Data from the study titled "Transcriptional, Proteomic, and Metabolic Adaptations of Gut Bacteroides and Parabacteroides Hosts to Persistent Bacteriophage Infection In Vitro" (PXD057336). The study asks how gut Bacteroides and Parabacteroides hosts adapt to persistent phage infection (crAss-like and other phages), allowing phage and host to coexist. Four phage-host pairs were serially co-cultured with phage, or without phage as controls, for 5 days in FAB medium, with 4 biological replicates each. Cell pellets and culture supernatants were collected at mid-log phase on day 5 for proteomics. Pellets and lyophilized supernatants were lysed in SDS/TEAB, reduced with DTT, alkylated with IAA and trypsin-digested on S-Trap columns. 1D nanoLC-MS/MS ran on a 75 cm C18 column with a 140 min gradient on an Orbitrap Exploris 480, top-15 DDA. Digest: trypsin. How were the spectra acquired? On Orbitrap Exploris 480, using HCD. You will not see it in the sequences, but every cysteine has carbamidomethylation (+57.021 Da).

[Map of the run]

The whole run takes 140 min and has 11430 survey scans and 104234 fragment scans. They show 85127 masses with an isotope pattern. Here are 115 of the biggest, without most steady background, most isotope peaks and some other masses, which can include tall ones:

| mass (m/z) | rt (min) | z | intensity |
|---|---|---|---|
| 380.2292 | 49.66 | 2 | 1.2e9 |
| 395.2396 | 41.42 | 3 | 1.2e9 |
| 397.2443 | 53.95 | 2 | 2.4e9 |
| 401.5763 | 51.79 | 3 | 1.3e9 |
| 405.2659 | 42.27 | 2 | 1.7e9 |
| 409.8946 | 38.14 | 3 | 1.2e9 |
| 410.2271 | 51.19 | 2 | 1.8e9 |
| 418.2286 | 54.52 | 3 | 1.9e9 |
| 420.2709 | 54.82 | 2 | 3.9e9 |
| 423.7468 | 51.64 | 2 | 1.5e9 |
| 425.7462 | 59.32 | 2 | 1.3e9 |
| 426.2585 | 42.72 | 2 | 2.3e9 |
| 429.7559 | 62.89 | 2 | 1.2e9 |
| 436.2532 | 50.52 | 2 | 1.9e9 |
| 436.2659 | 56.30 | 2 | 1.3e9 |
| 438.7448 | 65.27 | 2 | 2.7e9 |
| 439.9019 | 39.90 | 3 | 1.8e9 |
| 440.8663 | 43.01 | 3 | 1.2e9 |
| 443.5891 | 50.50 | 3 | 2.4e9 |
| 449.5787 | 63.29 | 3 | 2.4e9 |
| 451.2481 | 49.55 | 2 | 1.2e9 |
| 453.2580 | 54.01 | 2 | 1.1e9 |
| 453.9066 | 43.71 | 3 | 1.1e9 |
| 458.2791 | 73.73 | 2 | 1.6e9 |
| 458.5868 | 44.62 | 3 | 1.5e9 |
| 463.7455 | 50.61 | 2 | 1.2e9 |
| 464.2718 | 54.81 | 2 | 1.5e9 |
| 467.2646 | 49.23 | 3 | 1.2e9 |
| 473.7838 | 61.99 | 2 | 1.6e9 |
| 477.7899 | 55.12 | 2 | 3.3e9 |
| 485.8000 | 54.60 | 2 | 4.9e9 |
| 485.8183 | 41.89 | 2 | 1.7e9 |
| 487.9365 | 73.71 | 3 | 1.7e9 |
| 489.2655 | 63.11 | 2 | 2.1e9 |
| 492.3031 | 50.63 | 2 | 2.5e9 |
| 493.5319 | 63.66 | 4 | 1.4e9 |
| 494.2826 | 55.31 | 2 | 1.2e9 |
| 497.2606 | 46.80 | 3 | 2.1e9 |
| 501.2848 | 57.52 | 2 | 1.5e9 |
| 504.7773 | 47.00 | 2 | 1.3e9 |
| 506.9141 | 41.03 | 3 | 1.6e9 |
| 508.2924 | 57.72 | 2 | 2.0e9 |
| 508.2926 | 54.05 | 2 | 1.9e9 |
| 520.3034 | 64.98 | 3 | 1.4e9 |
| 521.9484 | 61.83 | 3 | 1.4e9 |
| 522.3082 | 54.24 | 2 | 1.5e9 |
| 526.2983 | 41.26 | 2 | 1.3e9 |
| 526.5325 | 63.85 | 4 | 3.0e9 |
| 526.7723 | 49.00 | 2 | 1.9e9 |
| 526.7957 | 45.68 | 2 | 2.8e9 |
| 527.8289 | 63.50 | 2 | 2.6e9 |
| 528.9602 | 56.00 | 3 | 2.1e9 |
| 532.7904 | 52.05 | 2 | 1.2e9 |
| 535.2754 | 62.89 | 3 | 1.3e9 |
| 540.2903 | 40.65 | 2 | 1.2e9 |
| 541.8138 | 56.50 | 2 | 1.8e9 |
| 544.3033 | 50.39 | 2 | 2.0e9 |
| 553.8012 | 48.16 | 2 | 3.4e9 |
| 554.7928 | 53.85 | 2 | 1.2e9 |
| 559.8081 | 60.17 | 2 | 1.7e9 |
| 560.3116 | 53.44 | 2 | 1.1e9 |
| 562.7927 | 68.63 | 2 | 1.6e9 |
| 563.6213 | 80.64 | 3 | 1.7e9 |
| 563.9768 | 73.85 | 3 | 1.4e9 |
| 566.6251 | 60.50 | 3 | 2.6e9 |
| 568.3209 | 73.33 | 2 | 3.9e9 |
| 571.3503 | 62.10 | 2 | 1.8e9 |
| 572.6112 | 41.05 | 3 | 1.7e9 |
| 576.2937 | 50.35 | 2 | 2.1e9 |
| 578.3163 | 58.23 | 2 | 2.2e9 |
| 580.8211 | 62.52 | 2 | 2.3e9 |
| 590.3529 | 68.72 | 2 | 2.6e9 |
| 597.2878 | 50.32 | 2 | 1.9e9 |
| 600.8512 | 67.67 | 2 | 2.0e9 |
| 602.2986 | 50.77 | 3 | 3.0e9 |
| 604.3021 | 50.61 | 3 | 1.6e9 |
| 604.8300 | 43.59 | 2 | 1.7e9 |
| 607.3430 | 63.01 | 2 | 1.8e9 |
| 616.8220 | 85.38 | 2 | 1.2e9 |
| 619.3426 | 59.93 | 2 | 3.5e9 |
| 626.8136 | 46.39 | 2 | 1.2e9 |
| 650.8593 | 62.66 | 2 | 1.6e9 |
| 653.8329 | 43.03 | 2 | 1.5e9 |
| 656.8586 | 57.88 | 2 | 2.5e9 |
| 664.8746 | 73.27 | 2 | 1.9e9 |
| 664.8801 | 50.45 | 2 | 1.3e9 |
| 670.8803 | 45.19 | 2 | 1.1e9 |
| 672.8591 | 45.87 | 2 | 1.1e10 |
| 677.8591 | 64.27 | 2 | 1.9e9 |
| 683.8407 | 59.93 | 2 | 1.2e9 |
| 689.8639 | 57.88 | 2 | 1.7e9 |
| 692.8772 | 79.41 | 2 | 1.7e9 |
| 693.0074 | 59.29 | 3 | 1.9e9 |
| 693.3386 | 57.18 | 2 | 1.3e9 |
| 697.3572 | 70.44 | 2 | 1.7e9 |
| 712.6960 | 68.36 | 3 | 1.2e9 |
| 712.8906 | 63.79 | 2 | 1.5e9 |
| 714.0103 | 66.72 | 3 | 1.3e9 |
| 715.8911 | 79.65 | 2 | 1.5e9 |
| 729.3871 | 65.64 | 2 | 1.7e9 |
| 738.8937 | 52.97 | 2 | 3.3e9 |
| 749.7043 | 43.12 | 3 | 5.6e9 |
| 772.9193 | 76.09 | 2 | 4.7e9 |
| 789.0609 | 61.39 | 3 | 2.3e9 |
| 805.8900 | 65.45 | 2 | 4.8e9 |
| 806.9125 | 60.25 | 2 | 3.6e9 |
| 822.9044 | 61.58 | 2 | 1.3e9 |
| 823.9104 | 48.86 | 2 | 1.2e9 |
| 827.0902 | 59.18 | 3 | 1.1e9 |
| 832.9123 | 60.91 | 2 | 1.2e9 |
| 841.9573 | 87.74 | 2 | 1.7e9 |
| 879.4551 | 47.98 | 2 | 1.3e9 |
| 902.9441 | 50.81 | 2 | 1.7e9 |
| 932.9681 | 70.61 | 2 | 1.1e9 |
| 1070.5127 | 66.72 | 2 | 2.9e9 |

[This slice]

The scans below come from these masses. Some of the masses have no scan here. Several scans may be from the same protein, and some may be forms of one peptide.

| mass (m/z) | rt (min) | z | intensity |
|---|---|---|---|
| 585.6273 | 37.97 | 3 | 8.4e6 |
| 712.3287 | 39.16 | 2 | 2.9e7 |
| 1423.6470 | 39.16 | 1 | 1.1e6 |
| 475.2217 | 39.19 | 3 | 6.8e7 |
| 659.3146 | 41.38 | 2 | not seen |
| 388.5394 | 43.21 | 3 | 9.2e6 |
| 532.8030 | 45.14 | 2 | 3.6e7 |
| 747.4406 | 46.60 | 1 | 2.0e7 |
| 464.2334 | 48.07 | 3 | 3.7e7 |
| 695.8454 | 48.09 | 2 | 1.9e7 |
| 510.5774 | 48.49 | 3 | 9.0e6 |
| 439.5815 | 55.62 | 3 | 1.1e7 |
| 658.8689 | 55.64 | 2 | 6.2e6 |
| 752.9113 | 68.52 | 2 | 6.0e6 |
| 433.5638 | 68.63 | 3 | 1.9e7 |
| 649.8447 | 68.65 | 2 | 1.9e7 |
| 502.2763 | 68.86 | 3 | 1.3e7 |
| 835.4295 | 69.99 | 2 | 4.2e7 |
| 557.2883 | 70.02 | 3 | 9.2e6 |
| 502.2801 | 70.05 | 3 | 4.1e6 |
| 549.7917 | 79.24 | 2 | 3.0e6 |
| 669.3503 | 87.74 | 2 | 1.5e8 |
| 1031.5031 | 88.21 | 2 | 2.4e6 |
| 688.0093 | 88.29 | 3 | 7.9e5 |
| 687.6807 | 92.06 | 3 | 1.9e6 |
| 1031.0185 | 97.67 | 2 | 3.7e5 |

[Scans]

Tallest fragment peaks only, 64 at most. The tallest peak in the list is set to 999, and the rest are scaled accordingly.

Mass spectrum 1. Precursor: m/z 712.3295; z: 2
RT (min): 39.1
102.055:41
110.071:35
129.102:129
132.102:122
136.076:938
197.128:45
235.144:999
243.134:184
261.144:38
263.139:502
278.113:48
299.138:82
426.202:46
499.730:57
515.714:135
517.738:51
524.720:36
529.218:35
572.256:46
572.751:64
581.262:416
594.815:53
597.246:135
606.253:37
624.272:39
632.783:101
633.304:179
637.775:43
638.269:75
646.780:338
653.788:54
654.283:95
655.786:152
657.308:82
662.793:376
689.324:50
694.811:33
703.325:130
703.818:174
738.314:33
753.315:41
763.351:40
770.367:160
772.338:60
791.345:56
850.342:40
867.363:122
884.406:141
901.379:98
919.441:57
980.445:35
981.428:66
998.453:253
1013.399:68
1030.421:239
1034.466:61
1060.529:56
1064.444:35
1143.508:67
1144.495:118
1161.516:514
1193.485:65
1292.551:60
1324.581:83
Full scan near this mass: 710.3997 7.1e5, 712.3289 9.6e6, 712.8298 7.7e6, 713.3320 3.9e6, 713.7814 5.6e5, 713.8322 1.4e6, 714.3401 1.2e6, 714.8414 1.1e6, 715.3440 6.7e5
Putative peptide: VYYNNHKDEEI, probability 99%
Protein: argininosuccinate synthase (HMPREF2531_01435, A0A139LPN3, Bacteroides intestinalis)
Assigned peaks: 132.10 y1, 261.14 y2, 633.30 y5, 770.37 y6, 884.41 y7, 998.45 y8, 499.73 y8^2, 1161.52 y9, 581.26 y9^2, 1324.58 y10, 662.79 y10^2, 263.14 b2, 426.20 b3, 654.28 b5, 791.35 b6, 919.44 b7, 1034.47 b8, 517.74 b8^2, 1292.55 b10, 646.78 b10^2, 243.13 y2-18, 980.45 y8-18, 981.43 y8-17, 1143.51 y9-18, 1144.50 y9-17, 572.26 y9-18^2, 572.75 y9-17^2, 653.79 y10-18^2, 637.78 b10-18^2, 638.27 b10-17^2, 235.14 a2, 763.35 a6, 703.33 precursor-18^2, 703.82 precursor-17^2, 278.11 internal YN, 529.22 internal YNNH, 102.06 imm E, 110.07 imm H, 136.08 imm Y

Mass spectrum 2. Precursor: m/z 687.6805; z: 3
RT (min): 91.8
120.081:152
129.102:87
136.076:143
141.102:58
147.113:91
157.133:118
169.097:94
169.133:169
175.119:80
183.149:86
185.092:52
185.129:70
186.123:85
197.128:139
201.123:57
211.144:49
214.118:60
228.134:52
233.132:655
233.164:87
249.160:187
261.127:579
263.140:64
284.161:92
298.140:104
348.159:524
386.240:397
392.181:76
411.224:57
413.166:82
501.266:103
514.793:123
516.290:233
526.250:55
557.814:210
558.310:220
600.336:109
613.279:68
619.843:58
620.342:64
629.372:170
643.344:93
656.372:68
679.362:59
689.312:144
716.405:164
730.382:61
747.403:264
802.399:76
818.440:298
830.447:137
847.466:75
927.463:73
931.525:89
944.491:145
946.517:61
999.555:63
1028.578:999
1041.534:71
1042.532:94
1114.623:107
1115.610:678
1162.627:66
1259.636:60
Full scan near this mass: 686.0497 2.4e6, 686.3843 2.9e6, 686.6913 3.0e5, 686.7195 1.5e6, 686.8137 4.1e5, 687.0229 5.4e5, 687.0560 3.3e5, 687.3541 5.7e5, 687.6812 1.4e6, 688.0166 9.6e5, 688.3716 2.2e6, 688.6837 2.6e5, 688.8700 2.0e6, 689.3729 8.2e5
Putative peptide: LYDPAEISDLNNSINNLR, probability 99%
Protein: OmpA family protein (DWX27_07550, A0A3E4KW00, Bacteroides intestinalis)
Assigned peaks: 175.12 y1, 516.29 y4, 629.37 y5, 716.41 y6, 830.45 y7, 944.49 y8, 1259.64 y11, 392.18 b3, 689.31 b6, 802.40 b7, 927.46 y8-17, 249.16 a2, 136.08 imm Y
Probable co-eluting peptide: M(ox)ISPLAFVDPAAK [z=2] - 147.11 y1, 261.13 b2, 348.16 b3, 386.24 y4, 501.27 y5, 600.34 y6, 747.40 y7, 818.44 y8, 931.53 y9, 1028.58 y10, 1115.61 y11

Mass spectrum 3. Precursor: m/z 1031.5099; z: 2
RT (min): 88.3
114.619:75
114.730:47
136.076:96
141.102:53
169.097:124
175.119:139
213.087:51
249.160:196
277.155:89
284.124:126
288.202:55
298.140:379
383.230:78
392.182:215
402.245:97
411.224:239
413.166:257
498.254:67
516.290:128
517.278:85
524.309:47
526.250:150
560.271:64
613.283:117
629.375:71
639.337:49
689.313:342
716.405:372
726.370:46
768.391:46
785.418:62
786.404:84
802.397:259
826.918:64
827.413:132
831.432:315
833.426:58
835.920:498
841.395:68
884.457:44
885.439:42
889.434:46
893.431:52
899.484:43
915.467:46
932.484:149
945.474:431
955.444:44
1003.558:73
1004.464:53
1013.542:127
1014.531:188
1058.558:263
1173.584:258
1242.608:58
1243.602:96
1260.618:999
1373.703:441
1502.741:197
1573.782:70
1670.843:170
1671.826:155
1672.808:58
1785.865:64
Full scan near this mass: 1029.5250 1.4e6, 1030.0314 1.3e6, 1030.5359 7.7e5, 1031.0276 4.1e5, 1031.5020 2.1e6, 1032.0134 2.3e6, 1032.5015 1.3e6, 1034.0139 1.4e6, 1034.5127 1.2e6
Compared with scan 2, the neutral mass is about 0.99 Da heavier. Recurring here: that scan's b3, b6, b7, y1, y4, y5 and y6. Shifted by that mass: scan 2's y7 to 831.43, y8 to 945.47, y11 to 1260.62.
Putative peptide: LYDPAEISDLNN(deam)SINNLR, probability 99%
Protein: OmpA family protein (DWX27_07550, A0A3E4KW00, Bacteroides intestinalis)
Assigned peaks: 175.12 y1, 288.20 y2, 402.25 y3, 516.29 y4, 629.38 y5, 716.41 y6, 831.43 y7, 945.47 y8, 1058.56 y9, 1173.58 y10, 1260.62 y11, 1373.70 y12, 1502.74 y13, 1573.78 y14, 1670.84 y15, 835.92 y15^2, 1785.87 y16, 893.43 y16^2, 277.16 b2, 392.18 b3, 560.27 b5, 689.31 b6, 802.40 b7, 889.43 b8, 1004.46 b9, 1242.61 y11-18, 1243.60 y11-17, 826.92 y15-18^2, 827.41 y15-17^2, 249.16 a2, 141.10 internal PA-28, 169.10 internal PA, 213.09 internal DP, 284.12 internal DPA, 298.14 internal PAE, 411.22 internal PAEI, 413.17 internal DPAE, 498.25 internal PAEIS, 613.28 internal PAEISD, 136.08 imm Y

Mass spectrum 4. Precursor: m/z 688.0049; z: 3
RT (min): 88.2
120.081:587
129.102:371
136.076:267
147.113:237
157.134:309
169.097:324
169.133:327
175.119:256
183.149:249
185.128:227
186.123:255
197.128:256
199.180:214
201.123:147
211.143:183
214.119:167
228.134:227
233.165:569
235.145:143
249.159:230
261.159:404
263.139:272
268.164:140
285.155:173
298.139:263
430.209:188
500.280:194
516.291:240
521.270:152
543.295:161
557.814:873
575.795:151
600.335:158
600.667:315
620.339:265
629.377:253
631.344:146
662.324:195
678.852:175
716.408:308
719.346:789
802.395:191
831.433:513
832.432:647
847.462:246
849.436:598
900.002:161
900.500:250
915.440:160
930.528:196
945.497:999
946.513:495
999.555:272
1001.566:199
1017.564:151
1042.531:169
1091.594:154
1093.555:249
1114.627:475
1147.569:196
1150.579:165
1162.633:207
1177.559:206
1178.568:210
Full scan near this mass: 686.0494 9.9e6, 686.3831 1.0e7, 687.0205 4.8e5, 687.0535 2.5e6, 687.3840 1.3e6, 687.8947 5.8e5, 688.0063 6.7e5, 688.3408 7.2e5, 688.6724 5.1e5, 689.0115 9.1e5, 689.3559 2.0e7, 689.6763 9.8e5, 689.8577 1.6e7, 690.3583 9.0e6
The same neutral mass as scan 3, in a different charge state and at about the same time. The peaks in common include that scan's b7, y1, y4, y5, y6 and y7.
Putative peptide: LYDPAEISDLNN(deam)SINNLR, probability 80%
Protein: OmpA family protein (DWX27_07550, A0A3E4KW00, Bacteroides intestinalis), if the peptide is right
Assigned peaks: 175.12 y1, 516.29 y4, 629.38 y5, 716.41 y6, 831.43 y7, 802.40 b7, 521.27 y9-17^2, 249.16 a2, 136.08 imm Y

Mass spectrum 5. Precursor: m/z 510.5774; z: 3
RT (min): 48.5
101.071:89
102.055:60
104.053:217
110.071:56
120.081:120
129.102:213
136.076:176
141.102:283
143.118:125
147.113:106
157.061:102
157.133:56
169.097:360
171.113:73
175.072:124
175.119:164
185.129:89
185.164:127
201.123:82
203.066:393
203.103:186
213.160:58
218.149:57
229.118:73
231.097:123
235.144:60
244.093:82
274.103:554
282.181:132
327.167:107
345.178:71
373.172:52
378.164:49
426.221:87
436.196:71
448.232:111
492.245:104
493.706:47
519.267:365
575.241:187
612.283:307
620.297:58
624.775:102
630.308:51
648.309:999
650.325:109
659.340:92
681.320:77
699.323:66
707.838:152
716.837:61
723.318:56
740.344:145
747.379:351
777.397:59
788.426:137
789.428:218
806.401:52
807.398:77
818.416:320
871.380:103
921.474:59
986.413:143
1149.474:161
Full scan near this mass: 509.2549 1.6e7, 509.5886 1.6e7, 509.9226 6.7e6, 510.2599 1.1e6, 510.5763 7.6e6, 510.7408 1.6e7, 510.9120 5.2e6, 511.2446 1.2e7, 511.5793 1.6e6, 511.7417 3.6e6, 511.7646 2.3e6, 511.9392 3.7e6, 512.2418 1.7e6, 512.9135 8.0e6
Putative peptide: PALVYDMQGEHNR, probability 99%
Protein: OmpA family protein (DWX27_07550, A0A3E4KW00, Bacteroides intestinalis)
Assigned peaks: 175.12 y1, 426.22 y3, 612.28 y5, 740.34 y6, 871.38 y7, 436.20 y7^2, 986.41 y8, 493.71 y8^2, 1149.47 y9, 575.24 y9^2, 624.78 y10^2, 681.32 y11^2, 716.84 y12^2, 169.10 b2, 282.18 b3, 659.34 b6, 723.32 y6-17, 141.10 a2, 378.16 internal VYD, 101.07 imm Q, 102.06 imm E, 104.05 imm M, 110.07 imm H, 136.08 imm Y

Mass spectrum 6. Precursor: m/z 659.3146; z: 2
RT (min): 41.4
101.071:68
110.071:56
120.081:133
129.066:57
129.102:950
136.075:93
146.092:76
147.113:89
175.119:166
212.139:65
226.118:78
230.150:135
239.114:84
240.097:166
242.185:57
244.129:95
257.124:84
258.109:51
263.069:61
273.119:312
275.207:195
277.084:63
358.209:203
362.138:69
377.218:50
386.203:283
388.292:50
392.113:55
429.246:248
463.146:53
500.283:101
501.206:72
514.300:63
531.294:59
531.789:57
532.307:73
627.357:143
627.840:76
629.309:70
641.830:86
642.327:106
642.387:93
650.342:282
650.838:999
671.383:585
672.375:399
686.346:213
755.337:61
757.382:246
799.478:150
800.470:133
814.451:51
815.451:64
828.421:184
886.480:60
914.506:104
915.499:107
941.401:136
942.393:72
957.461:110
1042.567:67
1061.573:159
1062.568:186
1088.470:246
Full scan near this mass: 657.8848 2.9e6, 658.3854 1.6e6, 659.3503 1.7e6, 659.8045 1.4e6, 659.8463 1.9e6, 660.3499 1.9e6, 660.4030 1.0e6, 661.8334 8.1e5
Putative peptide: IDMEAAGEAPANK as its M+1 isotope, probability 85%
Assigned peaks: 147.11 y1, 429.25 y4, 500.28 y5, 686.35 y7, 757.38 y8, 828.42 y9, 957.46 y10, 129.10 y1-18, 244.13 y2-17
Probable co-eluting peptide: QQFDKPSVVNR [z=2] - 175.12 y1, 257.12 b2, 671.38 y6, 799.48 y7, 914.51 y8, 1061.57 y9

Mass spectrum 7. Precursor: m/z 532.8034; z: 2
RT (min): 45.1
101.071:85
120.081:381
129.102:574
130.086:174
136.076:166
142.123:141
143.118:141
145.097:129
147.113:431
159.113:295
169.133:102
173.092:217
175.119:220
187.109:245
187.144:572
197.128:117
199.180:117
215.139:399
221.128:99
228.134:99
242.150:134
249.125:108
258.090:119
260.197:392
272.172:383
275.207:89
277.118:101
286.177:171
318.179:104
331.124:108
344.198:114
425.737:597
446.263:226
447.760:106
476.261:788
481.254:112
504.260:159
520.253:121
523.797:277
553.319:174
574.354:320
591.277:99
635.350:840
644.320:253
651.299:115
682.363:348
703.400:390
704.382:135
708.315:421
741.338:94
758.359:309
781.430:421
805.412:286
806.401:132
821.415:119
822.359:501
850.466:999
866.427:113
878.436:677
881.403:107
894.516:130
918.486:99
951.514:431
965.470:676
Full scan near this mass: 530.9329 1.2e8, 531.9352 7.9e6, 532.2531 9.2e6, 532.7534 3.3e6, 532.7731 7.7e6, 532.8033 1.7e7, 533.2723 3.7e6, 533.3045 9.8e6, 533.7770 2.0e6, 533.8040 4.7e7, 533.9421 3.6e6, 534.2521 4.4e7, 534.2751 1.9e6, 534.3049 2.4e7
Putative peptide: LTFEKGELK, probability 99%
Protein: argininosuccinate synthase (HMPREF2531_01435, A0A139LPN3, Bacteroides intestinalis)
Assigned peaks: 147.11 y1, 260.20 y2, 446.26 y4, 574.35 y5, 703.40 y6, 850.47 y7, 425.74 y7^2, 951.51 y8, 476.26 y8^2, 215.14 b2, 805.41 b7, 918.49 b8, 129.10 y1-18, 130.09 y1-17, 197.13 b2-18, 344.20 b3-18, 187.14 a2, 523.80 precursor-18^2, 221.13 internal TF-28, 249.13 internal TF, 277.12 internal FE, 120.08 imm F
Probable co-eluting peptide: AGLNGM(ox)TMPR [z=2] - 175.12 y1, 242.15 b3, 272.17 y2, 504.26 y4, 651.30 y5, 708.32 y6, 822.36 y7

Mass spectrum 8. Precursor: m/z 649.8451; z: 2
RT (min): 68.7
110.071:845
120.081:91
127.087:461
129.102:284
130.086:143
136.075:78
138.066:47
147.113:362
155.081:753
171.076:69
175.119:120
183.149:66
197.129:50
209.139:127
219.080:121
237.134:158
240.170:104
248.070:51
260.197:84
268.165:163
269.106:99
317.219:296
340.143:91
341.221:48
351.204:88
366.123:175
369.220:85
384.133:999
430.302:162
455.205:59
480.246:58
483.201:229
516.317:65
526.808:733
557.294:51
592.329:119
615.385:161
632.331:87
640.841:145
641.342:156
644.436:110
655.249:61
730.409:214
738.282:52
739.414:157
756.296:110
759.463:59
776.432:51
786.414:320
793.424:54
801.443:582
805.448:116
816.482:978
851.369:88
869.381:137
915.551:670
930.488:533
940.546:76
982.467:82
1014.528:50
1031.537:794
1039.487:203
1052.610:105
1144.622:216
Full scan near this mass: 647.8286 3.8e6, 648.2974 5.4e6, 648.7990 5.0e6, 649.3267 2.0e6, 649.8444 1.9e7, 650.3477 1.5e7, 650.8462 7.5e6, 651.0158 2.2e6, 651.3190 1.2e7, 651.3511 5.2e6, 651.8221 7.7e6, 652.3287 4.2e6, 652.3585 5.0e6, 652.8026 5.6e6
Putative peptide: DMHVGDTIIGIK, probability 99%
Protein: argininosuccinate synthase (HMPREF2531_01435, A0A139LPN3, Bacteroides intestinalis)
Assigned peaks: 147.11 y1, 260.20 y2, 317.22 y3, 430.30 y4, 644.44 y6, 759.46 y7, 816.48 y8, 915.55 y9, 1052.61 y10, 526.81 y10^2, 592.33 y11^2, 384.13 b3, 483.20 b4, 655.25 b6, 756.30 b7, 869.38 b8, 982.47 b9, 1039.49 b10, 129.10 y1-18, 130.09 y1-17, 366.12 b3-18, 738.28 b7-18, 851.37 b8-18, 219.08 a2, 455.21 a4, 640.84 precursor-18^2, 209.14 internal HV-28, 237.13 internal HV, 269.11 internal MH, 110.07 imm H, 641.34 precursor-18^2 13C
Probable co-eluting peptide: GPLTEADVEIVR [z=2] - 155.08 b2, 175.12 y1, 268.17 b3, 516.32 y4, 615.39 y5, 730.41 y6, 801.44 y7, 930.49 y8, 1031.54 y9, 1144.62 y10

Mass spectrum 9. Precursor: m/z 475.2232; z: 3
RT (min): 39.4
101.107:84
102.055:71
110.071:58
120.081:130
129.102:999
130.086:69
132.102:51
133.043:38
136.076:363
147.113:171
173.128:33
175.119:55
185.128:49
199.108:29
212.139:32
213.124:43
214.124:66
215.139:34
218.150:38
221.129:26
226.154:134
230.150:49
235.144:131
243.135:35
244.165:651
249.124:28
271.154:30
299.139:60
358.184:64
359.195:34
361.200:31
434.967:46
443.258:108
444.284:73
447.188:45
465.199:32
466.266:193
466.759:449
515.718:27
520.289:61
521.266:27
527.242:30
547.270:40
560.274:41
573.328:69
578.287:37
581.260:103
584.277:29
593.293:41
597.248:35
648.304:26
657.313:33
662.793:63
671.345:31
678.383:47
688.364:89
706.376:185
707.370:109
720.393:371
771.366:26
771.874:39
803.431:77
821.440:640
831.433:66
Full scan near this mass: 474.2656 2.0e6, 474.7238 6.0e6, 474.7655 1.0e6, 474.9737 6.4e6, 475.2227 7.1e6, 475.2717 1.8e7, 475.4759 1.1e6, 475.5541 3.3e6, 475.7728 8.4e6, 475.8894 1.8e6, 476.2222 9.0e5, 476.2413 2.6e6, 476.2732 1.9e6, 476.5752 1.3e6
The same neutral mass as scan 1, at another charge and at about the same time. The peaks in common include that scan's y1, y9^2 and y10^2.
Putative peptide: VYYNNHKDEEI, probability 90%
Protein: argininosuccinate synthase (HMPREF2531_01435, A0A139LPN3, Bacteroides intestinalis)
Assigned peaks: 132.10 y1, 581.26 y9^2, 662.79 y10^2, 243.14 y2-18, 235.14 a2, 101.11 imm K, 102.06 imm E, 110.07 imm H, 136.08 imm Y
Probable co-eluting peptide: KTFESLPK [z=2] - 147.11 y1, 230.15 b2, 244.17 y2, 444.28 y4, 573.33 y5, 593.29 b5, 706.38 b6, 720.39 y6, 803.43 b7, 821.44 y7

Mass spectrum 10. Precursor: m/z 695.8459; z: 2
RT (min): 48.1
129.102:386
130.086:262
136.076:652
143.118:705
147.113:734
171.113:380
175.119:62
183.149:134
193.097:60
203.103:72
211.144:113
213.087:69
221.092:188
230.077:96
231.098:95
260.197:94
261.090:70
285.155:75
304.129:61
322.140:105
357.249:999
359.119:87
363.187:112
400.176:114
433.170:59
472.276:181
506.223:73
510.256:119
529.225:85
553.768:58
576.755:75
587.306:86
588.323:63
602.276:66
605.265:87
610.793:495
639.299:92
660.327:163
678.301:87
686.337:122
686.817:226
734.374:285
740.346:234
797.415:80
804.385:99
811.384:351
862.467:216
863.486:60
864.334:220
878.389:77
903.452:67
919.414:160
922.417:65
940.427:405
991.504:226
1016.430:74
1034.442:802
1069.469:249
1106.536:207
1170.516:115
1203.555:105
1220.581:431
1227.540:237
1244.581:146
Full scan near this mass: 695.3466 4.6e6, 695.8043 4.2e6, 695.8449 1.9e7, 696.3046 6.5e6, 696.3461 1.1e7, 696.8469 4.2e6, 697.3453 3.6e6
Putative peptide: AVNDEKFDDPIK, probability 99%
Protein: argininosuccinate synthase (HMPREF2531_01435, A0A139LPN3, Bacteroides intestinalis)
Assigned peaks: 147.11 y1, 260.20 y2, 357.25 y3, 472.28 y4, 587.31 y5, 734.37 y6, 862.47 y7, 991.50 y8, 1106.54 y9, 553.77 y9^2, 1220.58 y10, 610.79 y10^2, 660.33 y11^2, 171.11 b2, 285.16 b3, 529.23 b5, 804.39 b7, 919.41 b8, 1034.44 b9, 1244.58 b11, 129.10 y1-18, 130.09 y1-17, 1203.56 y10-17, 602.28 y10-17^2, 1016.43 b9-18, 143.12 a2, 183.15 internal PI-28, 211.14 internal PI, 213.09 internal DP, 230.08 internal ND, 359.12 internal NDE, 506.22 internal KFDD
Probable co-eluting peptide: YGTEEATEFSEK [z=2] - 221.09 b2, 322.14 b3, 363.19 y3, 510.26 y4, 639.30 y5, 740.35 y6, 811.38 y7, 940.43 y8, 1069.47 y9, 1170.52 y10, 1227.54 y11

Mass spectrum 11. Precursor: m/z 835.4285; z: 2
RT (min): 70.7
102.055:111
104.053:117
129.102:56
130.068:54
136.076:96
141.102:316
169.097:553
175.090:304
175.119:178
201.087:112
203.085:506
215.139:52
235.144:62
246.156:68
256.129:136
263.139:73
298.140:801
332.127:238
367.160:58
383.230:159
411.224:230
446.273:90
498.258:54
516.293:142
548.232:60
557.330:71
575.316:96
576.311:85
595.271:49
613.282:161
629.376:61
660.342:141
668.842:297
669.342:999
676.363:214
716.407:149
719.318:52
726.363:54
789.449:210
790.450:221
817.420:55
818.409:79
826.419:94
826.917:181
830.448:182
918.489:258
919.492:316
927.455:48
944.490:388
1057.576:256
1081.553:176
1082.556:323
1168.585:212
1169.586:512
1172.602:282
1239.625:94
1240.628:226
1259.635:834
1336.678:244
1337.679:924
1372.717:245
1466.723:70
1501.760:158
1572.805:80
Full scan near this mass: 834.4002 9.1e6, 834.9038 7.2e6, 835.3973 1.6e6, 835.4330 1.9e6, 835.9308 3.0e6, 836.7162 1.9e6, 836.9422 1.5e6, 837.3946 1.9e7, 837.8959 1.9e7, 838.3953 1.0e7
Compared with scan 2, the neutral mass is about 391.18 Da lighter. Shared peaks include scan 2's y1, y4, y5, y6, y7, y8 and y11. Moved by the same mass: scan 2's b6 to 298.14 (b3 here), b7 to 411.22 (b4 here).
Putative peptide: PAEISDLNNSINNLR, probability 99%
Protein: OmpA family protein (DWX27_07550, A0A3E4KW00, Bacteroides intestinalis)
Assigned peaks: 175.12 y1, 516.29 y4, 629.38 y5, 716.41 y6, 830.45 y7, 944.49 y8, 1057.58 y9, 1172.60 y10, 1259.64 y11, 1372.72 y12, 1501.76 y13, 1572.81 y14, 169.10 b2, 298.14 b3, 411.22 b4, 498.26 b5, 613.28 b6, 726.36 b7, 595.27 b6-18, 141.10 a2, 383.23 a4, 826.42 precursor-18^2, 826.92 precursor-17^2, 201.09 internal AE, 102.06 imm E

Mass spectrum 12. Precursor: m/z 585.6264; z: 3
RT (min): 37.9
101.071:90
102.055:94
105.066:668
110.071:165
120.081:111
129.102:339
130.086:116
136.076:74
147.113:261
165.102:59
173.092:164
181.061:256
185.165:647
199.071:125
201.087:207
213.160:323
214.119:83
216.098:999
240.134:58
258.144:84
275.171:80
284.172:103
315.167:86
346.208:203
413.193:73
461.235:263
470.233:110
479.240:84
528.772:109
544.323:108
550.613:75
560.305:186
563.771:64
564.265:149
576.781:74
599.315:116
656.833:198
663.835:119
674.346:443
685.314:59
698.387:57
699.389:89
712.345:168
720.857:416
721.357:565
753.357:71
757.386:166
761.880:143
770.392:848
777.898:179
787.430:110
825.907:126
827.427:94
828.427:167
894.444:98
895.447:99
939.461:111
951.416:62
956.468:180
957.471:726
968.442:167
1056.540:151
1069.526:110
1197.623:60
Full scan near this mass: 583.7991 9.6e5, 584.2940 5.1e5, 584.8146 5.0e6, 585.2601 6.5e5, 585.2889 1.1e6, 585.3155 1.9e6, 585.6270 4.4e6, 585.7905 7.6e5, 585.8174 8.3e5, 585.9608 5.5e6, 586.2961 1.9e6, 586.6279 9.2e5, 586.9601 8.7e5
Putative peptide: SQVNEKN(-nh3)GQINVDAQK, probability 45%; else SQVNEKNGQ(-nh3)INVDAQK, probability 30%
Same sequence; the site is what is uncertain.
Protein: OmpA family protein (DWX27_07550, A0A3E4KW00, Bacteroides intestinalis), if the peptide is right
Assigned peaks for the first candidate: 147.11 y1, 275.17 y2, 346.21 y3, 461.24 y4, 560.31 y5, 674.35 y6, 787.43 y7, 1069.53 y10, 1197.62 y11, 599.32 y11^2, 663.84 y12^2, 720.86 y13^2, 770.39 y14^2, 216.10 b2, 315.17 b3, 968.44 b9, 129.10 y1-18, 130.09 y1-17, 258.14 y2-17, 712.35 y13-17^2, 761.88 y14-17^2, 825.91 y15-17^2, 199.07 b2-17, 951.42 b9-17, 214.12 internal VN, 101.07 imm Q, 102.06 imm E, 721.36 y13^2 13C

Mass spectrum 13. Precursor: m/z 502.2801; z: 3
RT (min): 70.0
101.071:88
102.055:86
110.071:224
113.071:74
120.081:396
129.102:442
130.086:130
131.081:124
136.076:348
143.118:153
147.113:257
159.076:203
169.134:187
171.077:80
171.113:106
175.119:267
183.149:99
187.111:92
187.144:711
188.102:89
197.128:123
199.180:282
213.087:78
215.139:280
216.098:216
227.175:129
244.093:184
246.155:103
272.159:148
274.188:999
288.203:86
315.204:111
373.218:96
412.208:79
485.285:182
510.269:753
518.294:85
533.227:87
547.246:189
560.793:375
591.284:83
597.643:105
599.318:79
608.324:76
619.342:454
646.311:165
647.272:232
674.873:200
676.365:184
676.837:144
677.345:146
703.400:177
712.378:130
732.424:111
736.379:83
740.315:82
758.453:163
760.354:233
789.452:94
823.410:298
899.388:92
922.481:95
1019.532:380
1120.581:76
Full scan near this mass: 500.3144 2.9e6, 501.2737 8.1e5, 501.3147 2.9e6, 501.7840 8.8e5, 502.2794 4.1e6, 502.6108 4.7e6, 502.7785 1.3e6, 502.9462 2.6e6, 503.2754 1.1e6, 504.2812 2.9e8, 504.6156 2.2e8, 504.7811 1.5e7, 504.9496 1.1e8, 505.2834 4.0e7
Putative peptide: TGIITPVSHSAFFK, probability 90%
Protein: OmpA family protein (DWX27_07550, A0A3E4KW00, Bacteroides intestinalis)
Assigned peaks: 147.11 y1, 599.32 y5, 736.38 y6, 823.41 y7, 412.21 y7^2, 922.48 y8, 1019.53 y9, 510.27 y9^2, 1120.58 y10, 560.79 y10^2, 159.08 b2, 272.16 b3, 129.10 y1-18, 130.09 y1-17, 608.32 y11-18^2, 131.08 a2, 110.07 imm H, 120.08 imm F

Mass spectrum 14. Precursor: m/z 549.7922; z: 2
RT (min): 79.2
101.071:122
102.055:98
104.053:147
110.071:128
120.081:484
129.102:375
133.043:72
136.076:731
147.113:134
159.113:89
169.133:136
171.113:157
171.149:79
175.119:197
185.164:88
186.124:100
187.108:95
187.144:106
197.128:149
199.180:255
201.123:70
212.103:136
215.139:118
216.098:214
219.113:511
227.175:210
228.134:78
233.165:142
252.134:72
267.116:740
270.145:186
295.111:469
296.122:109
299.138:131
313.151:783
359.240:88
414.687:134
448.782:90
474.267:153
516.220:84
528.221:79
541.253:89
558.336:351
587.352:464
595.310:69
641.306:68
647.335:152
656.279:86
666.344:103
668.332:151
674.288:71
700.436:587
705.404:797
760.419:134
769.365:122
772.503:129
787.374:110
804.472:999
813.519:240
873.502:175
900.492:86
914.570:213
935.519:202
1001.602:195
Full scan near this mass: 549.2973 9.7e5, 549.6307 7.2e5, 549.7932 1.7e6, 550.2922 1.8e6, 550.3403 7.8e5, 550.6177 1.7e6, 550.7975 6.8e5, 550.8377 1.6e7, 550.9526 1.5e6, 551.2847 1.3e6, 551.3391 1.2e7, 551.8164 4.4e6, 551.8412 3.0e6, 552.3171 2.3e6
Putative peptide: YMVFGNVLR, probability 99%
Protein: argininosuccinate synthase (HMPREF2531_01435, A0A139LPN3, Bacteroides intestinalis)
Assigned peaks: 175.12 y1, 558.34 y5, 705.40 y6, 804.47 y7, 935.52 y8, 295.11 b2, 541.25 b4, 267.12 a2, 104.05 imm M, 120.08 imm F, 136.08 imm Y

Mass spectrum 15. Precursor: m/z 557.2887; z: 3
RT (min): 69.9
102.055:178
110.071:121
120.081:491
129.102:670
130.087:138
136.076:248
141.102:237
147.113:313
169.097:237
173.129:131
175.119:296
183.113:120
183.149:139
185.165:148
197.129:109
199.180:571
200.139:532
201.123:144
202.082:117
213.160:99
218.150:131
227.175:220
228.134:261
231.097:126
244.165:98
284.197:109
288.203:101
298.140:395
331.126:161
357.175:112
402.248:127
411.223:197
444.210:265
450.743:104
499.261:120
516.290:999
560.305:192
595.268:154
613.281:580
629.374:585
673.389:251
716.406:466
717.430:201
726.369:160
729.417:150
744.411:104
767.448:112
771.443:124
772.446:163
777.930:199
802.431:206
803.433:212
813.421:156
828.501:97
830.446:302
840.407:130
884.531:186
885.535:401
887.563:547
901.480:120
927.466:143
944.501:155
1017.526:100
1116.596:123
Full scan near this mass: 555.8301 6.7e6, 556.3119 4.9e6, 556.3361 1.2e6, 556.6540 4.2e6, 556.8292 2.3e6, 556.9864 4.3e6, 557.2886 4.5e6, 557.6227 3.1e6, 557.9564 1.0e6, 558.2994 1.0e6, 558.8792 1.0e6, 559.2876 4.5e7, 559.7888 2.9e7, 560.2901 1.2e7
The same neutral mass as scan 11, at another charge. Shared peaks include scan 11's b6, b7, y1, y4, y5, y6, y7 and y8.
Putative peptide: PAEISDLNNSINNLR, probability 99%
Protein: OmpA family protein (DWX27_07550, A0A3E4KW00, Bacteroides intestinalis)
Assigned peaks: 175.12 y1, 288.20 y2, 402.25 y3, 516.29 y4, 629.37 y5, 716.41 y6, 830.45 y7, 944.50 y8, 169.10 b2, 298.14 b3, 411.22 b4, 613.28 b6, 726.37 b7, 840.41 b8, 499.26 y4-17, 813.42 y7-17, 927.47 y8-17, 595.27 b6-18, 141.10 a2, 102.06 imm E

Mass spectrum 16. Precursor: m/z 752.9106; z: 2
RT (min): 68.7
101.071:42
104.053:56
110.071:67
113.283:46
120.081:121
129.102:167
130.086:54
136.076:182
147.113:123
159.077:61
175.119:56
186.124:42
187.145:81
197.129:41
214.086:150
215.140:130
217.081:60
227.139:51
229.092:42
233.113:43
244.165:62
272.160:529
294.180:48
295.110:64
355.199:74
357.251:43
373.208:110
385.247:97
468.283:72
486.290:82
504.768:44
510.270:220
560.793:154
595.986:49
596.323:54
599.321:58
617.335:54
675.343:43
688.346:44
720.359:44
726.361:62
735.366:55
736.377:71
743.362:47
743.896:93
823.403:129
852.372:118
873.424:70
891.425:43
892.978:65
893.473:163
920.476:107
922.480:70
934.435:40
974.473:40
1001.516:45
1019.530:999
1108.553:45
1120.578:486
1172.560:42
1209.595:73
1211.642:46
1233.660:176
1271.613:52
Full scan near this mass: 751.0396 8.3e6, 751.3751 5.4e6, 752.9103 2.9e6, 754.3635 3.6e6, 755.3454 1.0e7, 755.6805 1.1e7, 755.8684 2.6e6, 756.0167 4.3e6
Same neutral mass as scan 13, at another charge. The peaks in common include scan 13's y5, y6, y7, y8, y9, y9^2, y10 and y10^2.
Putative peptide: TGIITPVSHSAFFK, probability 99%
Protein: OmpA family protein (DWX27_07550, A0A3E4KW00, Bacteroides intestinalis)
Assigned peaks: 147.11 y1, 294.18 y2, 599.32 y5, 736.38 y6, 823.40 y7, 922.48 y8, 1019.53 y9, 510.27 y9^2, 1120.58 y10, 560.79 y10^2, 1233.66 y11, 617.34 y11^2, 159.08 b2, 272.16 b3, 385.25 b4, 486.29 b5, 1211.64 b12, 129.10 y1-18, 130.09 y1-17, 1001.52 y9-18, 468.28 b5-18, 244.17 a3, 357.25 a4, 187.15 internal IT-28, 197.13 internal PV, 215.14 internal IT, 110.07 imm H, 120.08 imm F

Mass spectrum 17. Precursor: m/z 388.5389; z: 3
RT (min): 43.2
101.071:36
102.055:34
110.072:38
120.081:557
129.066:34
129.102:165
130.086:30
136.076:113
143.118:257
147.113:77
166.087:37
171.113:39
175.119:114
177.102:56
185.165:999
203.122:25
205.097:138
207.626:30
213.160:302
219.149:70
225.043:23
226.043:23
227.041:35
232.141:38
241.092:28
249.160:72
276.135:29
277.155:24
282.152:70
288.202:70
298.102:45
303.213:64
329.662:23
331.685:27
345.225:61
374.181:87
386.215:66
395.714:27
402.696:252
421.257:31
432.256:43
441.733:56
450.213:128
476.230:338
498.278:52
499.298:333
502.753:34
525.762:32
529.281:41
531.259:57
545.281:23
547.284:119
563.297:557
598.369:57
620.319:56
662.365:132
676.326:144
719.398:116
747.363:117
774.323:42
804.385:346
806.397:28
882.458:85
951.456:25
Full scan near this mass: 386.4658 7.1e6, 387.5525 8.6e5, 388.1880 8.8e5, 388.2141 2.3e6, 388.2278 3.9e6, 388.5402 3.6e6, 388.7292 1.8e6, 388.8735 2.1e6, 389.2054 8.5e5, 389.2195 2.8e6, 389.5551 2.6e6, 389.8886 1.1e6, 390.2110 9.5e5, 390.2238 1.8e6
Putative peptide: LVFGAEDEKR, probability 99%
Protein: tRNA-specific adenosine deaminase (tadA, A0A415NCU9, Bacteroides intestinalis)
Assigned peaks: 175.12 y1, 303.21 y2, 432.26 y3, 547.28 y4, 676.33 y5, 747.36 y6, 374.18 y6^2, 804.39 y7, 402.70 y7^2, 951.46 y8, 476.23 y8^2, 525.76 y9^2, 213.16 b2, 207.63 y3-18^2, 329.66 y5-18^2, 185.17 a2, 101.07 internal GA-28, 129.07 internal GA, 177.10 internal FG-28, 205.10 internal FG, 276.14 internal FGA, 102.06 imm E, 120.08 imm F

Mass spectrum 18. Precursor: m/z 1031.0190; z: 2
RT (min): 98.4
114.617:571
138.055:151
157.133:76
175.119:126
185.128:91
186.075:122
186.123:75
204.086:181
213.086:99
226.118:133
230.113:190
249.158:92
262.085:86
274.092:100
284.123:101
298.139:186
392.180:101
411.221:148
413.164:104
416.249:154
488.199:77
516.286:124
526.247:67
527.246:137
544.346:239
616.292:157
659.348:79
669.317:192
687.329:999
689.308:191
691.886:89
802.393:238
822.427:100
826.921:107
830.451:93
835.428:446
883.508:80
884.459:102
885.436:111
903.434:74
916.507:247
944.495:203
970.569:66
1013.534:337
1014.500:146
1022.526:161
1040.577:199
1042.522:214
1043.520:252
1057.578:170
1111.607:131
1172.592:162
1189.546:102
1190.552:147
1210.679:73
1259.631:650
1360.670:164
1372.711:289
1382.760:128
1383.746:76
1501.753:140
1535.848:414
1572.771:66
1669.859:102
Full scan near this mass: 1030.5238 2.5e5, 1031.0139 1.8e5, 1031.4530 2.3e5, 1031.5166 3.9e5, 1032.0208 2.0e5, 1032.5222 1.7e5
The same neutral mass as scan 2, at another charge, but 7 min later. The peaks in common include that scan's b3, b6, b7, y1, y4, y7, y8 and y11.
Putative peptide: LYDPAEISDLNNSINNLR, probability 99%
Protein: OmpA family protein (DWX27_07550, A0A3E4KW00, Bacteroides intestinalis)
Assigned peaks: 175.12 y1, 516.29 y4, 830.45 y7, 944.50 y8, 1057.58 y9, 1172.59 y10, 1259.63 y11, 1372.71 y12, 1501.75 y13, 1572.77 y14, 1669.86 y15, 835.43 y15^2, 392.18 b3, 689.31 b6, 802.39 b7, 826.92 y15-17^2, 249.16 a2, 284.12 internal DPA, 298.14 internal PAE, 411.22 internal PAEI, 413.16 internal DPAE

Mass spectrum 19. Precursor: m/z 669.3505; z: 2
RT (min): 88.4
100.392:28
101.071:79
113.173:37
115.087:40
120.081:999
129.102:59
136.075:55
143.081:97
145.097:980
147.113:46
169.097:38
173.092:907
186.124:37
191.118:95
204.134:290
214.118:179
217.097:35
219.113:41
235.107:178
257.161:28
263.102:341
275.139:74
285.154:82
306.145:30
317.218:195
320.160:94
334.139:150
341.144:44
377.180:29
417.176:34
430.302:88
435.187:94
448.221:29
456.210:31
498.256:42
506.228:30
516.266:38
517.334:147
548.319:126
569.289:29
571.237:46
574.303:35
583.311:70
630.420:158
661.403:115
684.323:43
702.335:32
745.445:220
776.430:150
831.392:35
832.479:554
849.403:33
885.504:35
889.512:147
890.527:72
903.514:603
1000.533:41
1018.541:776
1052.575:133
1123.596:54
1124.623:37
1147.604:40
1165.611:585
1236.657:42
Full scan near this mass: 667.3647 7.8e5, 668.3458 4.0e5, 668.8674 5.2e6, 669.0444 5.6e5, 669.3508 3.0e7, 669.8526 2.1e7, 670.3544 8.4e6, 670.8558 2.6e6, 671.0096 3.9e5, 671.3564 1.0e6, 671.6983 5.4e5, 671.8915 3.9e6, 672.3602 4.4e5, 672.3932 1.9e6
Putative peptide: TAFDASDLSLLGK, probability 90%; else TAFDASDISLLGK, probability 10%
Mass alone cannot separate the I and L versions.
Protein: OmpA family protein (DWX27_07550, A0A3E4KW00, Bacteroides intestinalis)
Assigned peaks for the first candidate: 147.11 y1, 204.13 y2, 317.22 y3, 430.30 y4, 517.33 y5, 630.42 y6, 745.45 y7, 832.48 y8, 903.51 y9, 1018.54 y10, 1165.61 y11, 583.31 y11^2, 1236.66 y12, 173.09 b2, 320.16 b3, 435.19 b4, 506.23 b5, 129.10 y1-18, 186.12 y2-18, 885.50 y9-18, 1000.53 y10-18, 1147.60 y11-18, 574.30 y11-18^2, 417.18 b4-18, 145.10 a2, 191.12 internal AF-28, 219.11 internal AF, 235.11 internal FD-28, 263.10 internal FD, 334.14 internal AFD, 120.08 imm F

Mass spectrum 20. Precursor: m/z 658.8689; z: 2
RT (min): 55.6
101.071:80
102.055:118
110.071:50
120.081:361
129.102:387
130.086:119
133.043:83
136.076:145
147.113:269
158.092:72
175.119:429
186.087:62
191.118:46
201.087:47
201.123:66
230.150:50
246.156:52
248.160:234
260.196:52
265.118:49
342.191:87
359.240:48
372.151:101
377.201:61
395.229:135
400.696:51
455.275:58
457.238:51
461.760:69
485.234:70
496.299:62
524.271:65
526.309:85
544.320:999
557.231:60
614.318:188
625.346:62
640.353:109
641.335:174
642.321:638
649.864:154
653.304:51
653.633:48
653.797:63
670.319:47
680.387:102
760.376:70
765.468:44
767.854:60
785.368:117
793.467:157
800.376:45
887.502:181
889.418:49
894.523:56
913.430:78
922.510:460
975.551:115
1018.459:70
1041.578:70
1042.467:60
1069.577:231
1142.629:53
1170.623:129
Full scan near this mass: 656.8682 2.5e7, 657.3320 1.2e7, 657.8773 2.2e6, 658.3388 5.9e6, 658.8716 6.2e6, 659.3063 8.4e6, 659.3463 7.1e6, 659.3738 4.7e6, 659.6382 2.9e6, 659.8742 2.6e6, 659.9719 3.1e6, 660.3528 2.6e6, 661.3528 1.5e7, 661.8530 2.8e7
Putative peptide: NARPALGIEFTK, probability 99%
Protein: OmpA family protein (DWX27_07550, A0A3E4KW00, Bacteroides intestinalis)
Assigned peaks: 147.11 y1, 248.16 y2, 395.23 y3, 524.27 y4, 975.55 y9, 186.09 b2, 342.19 b3, 680.39 b7, 793.47 b8, 922.51 b9, 461.76 b9^2, 1069.58 b10, 1170.62 b11, 129.10 y1-18, 130.09 y1-17, 230.15 y2-18, 158.09 a2, 765.47 a8, 1041.58 a10, 1142.63 a11, 649.86 precursor-18^2, 102.06 imm E, 120.08 imm F

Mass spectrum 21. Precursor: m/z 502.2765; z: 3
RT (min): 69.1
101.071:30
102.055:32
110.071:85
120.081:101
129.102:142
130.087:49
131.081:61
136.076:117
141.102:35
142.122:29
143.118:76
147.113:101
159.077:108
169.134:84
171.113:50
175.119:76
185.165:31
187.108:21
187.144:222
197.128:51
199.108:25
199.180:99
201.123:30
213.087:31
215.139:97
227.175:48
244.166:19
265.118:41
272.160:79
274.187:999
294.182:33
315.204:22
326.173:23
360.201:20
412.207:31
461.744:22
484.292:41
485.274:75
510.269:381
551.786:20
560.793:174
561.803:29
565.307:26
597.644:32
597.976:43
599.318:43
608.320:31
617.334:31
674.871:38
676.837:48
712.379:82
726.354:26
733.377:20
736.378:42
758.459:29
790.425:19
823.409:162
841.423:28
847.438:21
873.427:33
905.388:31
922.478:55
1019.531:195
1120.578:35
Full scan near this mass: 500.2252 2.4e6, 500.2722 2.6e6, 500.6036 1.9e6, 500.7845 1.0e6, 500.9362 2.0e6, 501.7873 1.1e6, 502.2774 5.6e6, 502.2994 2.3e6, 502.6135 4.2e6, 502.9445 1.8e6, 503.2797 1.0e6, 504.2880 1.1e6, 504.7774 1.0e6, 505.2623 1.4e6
The same neutral mass as scan 16, in a different charge state and at about the same time. Shared peaks include scan 16's y6, y7, y8, y9, y9^2, y10, y10^2 and y11^2.
Putative peptide: TGIITPVSHSAFFK, probability 99%
Protein: OmpA family protein (DWX27_07550, A0A3E4KW00, Bacteroides intestinalis)
Assigned peaks: 147.11 y1, 294.18 y2, 599.32 y5, 736.38 y6, 823.41 y7, 412.21 y7^2, 922.48 y8, 461.74 y8^2, 1019.53 y9, 510.27 y9^2, 1120.58 y10, 560.79 y10^2, 617.33 y11^2, 159.08 b2, 272.16 b3, 129.10 y1-18, 130.09 y1-17, 551.79 y10-18^2, 131.08 a2, 244.17 a3, 110.07 imm H, 120.08 imm F

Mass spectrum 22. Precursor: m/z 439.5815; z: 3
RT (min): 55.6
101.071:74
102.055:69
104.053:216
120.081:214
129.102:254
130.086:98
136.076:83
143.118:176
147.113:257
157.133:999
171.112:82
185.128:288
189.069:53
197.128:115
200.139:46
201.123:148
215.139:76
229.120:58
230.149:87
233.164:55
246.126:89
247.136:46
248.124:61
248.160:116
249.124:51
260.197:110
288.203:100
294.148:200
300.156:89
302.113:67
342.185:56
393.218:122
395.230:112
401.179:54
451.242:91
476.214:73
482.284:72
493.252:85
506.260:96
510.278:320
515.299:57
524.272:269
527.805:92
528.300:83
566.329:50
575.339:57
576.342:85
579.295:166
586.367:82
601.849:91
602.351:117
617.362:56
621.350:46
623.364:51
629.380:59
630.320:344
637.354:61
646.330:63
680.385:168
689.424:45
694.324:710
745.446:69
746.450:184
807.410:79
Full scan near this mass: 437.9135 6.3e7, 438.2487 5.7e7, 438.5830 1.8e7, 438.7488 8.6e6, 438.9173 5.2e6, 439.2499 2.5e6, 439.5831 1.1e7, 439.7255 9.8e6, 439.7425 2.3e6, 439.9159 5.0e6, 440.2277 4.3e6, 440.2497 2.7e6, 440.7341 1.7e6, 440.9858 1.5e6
Same neutral mass as scan 20, at another charge and at about the same time. The peaks in common include that scan's b3, b7, y1, y2, y3 and y4.
Putative peptide: NARPALGIEFTK, probability 99%
Protein: OmpA family protein (DWX27_07550, A0A3E4KW00, Bacteroides intestinalis)
Assigned peaks: 147.11 y1, 248.16 y2, 395.23 y3, 524.27 y4, 637.35 y5, 566.33 y10^2, 601.85 y11^2, 342.19 b3, 510.28 b5, 623.36 b6, 680.39 b7, 129.10 y1-18, 130.09 y1-17, 230.15 y2-18, 506.26 y4-18, 493.25 b5-17, 482.28 a5, 102.06 imm E, 120.08 imm F, 602.35 y11^2 13C
Probable co-eluting peptide: ALDWVM(ox)K [z=2] - 185.13 b2, 294.15 y2, 300.16 b3, 393.22 y3, 579.30 y4, 694.32 y5, 807.41 y6

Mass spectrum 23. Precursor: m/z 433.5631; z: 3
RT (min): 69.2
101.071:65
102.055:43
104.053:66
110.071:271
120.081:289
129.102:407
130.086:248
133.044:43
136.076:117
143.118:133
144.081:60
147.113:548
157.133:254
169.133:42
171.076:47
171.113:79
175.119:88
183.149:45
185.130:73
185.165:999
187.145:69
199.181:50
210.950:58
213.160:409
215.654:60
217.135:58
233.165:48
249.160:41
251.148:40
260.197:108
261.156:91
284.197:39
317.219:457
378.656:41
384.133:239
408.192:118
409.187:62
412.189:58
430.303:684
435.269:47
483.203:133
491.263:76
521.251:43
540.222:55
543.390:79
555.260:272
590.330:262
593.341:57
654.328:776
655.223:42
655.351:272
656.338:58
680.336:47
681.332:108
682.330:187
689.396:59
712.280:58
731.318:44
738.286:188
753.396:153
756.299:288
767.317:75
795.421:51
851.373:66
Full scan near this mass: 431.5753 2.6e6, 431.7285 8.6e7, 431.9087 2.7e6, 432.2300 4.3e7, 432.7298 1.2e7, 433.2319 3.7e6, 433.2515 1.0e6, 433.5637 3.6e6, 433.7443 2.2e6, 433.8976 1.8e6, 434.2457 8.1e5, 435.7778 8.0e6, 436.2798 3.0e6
Same neutral mass as scan 8, at another charge. Shared peaks include scan 8's b3, b4, b7, y1, y2, y3 and y4.
Putative peptide: DMHVGDTIIGIK, probability 99%
Protein: argininosuccinate synthase (HMPREF2531_01435, A0A139LPN3, Bacteroides intestinalis)
Assigned peaks: 147.11 y1, 260.20 y2, 317.22 y3, 430.30 y4, 215.65 y4^2, 543.39 y5, 384.13 b3, 483.20 b4, 540.22 b5, 756.30 b7, 378.66 b7^2, 129.10 y1-18, 130.09 y1-17, 738.29 b7-18, 851.37 b8-18, 284.20 internal IIG, 104.05 imm M, 110.07 imm H

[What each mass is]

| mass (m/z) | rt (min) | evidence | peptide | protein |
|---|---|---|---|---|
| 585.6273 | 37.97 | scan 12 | SQVNEKN(-nh3)GQINVDAQK (only a guess) | OmpA family protein (A0A3E4KW00), if the peptide is right |
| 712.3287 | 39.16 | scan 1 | VYYNNHKDEEI | argininosuccinate synthase (A0A139LPN3) |
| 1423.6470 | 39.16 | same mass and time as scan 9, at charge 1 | VYYNNHKDEEI | argininosuccinate synthase (A0A139LPN3) |
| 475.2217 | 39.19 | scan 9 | VYYNNHKDEEI | argininosuccinate synthase (A0A139LPN3) |
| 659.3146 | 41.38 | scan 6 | IDMEAAGEAPANK as its M+1 isotope | - |
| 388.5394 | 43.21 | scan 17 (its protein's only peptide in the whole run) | LVFGAEDEKR | tadA (rests on one peptide) |
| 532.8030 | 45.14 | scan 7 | LTFEKGELK | argininosuccinate synthase (A0A139LPN3) |
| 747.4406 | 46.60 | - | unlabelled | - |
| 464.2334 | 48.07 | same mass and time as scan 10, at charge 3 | AVNDEKFDDPIK | argininosuccinate synthase (A0A139LPN3) |
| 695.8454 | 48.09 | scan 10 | AVNDEKFDDPIK | argininosuccinate synthase (A0A139LPN3) |
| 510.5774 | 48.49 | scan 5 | PALVYDMQGEHNR | OmpA family protein (A0A3E4KW00) |
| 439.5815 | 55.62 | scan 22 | NARPALGIEFTK | OmpA family protein (A0A3E4KW00) |
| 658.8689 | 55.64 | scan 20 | NARPALGIEFTK | OmpA family protein (A0A3E4KW00) |
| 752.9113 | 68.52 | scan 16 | TGIITPVSHSAFFK | OmpA family protein (A0A3E4KW00) |
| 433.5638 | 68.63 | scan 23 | DMHVGDTIIGIK | argininosuccinate synthase (A0A139LPN3) |
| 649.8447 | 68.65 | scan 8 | DMHVGDTIIGIK | argininosuccinate synthase (A0A139LPN3) |
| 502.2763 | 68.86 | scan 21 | TGIITPVSHSAFFK | OmpA family protein (A0A3E4KW00) |
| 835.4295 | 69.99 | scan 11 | PAEISDLNNSINNLR | OmpA family protein (A0A3E4KW00) |
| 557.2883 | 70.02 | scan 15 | PAEISDLNNSINNLR | OmpA family protein (A0A3E4KW00) |
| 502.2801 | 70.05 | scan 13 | TGIITPVSHSAFFK | OmpA family protein (A0A3E4KW00) |
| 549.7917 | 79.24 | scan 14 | YMVFGNVLR | argininosuccinate synthase (A0A139LPN3) |
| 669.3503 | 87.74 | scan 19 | TAFDASDLSLLGK | OmpA family protein (A0A3E4KW00) |
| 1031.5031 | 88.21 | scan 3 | LYDPAEISDLNN(deam)SINNLR | OmpA family protein (A0A3E4KW00) |
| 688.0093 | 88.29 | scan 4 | LYDPAEISDLNN(deam)SINNLR (uncertain) | OmpA family protein (A0A3E4KW00), if the peptide is right |
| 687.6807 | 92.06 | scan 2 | LYDPAEISDLNNSINNLR | OmpA family protein (A0A3E4KW00) |
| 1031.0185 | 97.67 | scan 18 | LYDPAEISDLNNSINNLR | OmpA family protein (A0A3E4KW00) |

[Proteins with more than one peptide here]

- Scans 1, 7, 8, 9, 10, 14 and 23: 5 peptides of argininosuccinate synthase (HMPREF2531_01435, A0A139LPN3, Bacteroides intestinalis). These scans cover residues 78-86, 218-238, 255-266 and 391-401 of its 401 residues.
- Scans 2, 3, 5, 11, 13, 15, 16, 18, 19, 20, 21 and 22: 6 peptides of OmpA family protein (DWX27_07550, A0A3E4KW00, Bacteroides intestinalis). These scans cover residues 38-63, 86-98, 163-175 and 209-226 of its 376 residues. Scans 4 and 12 may belong here too.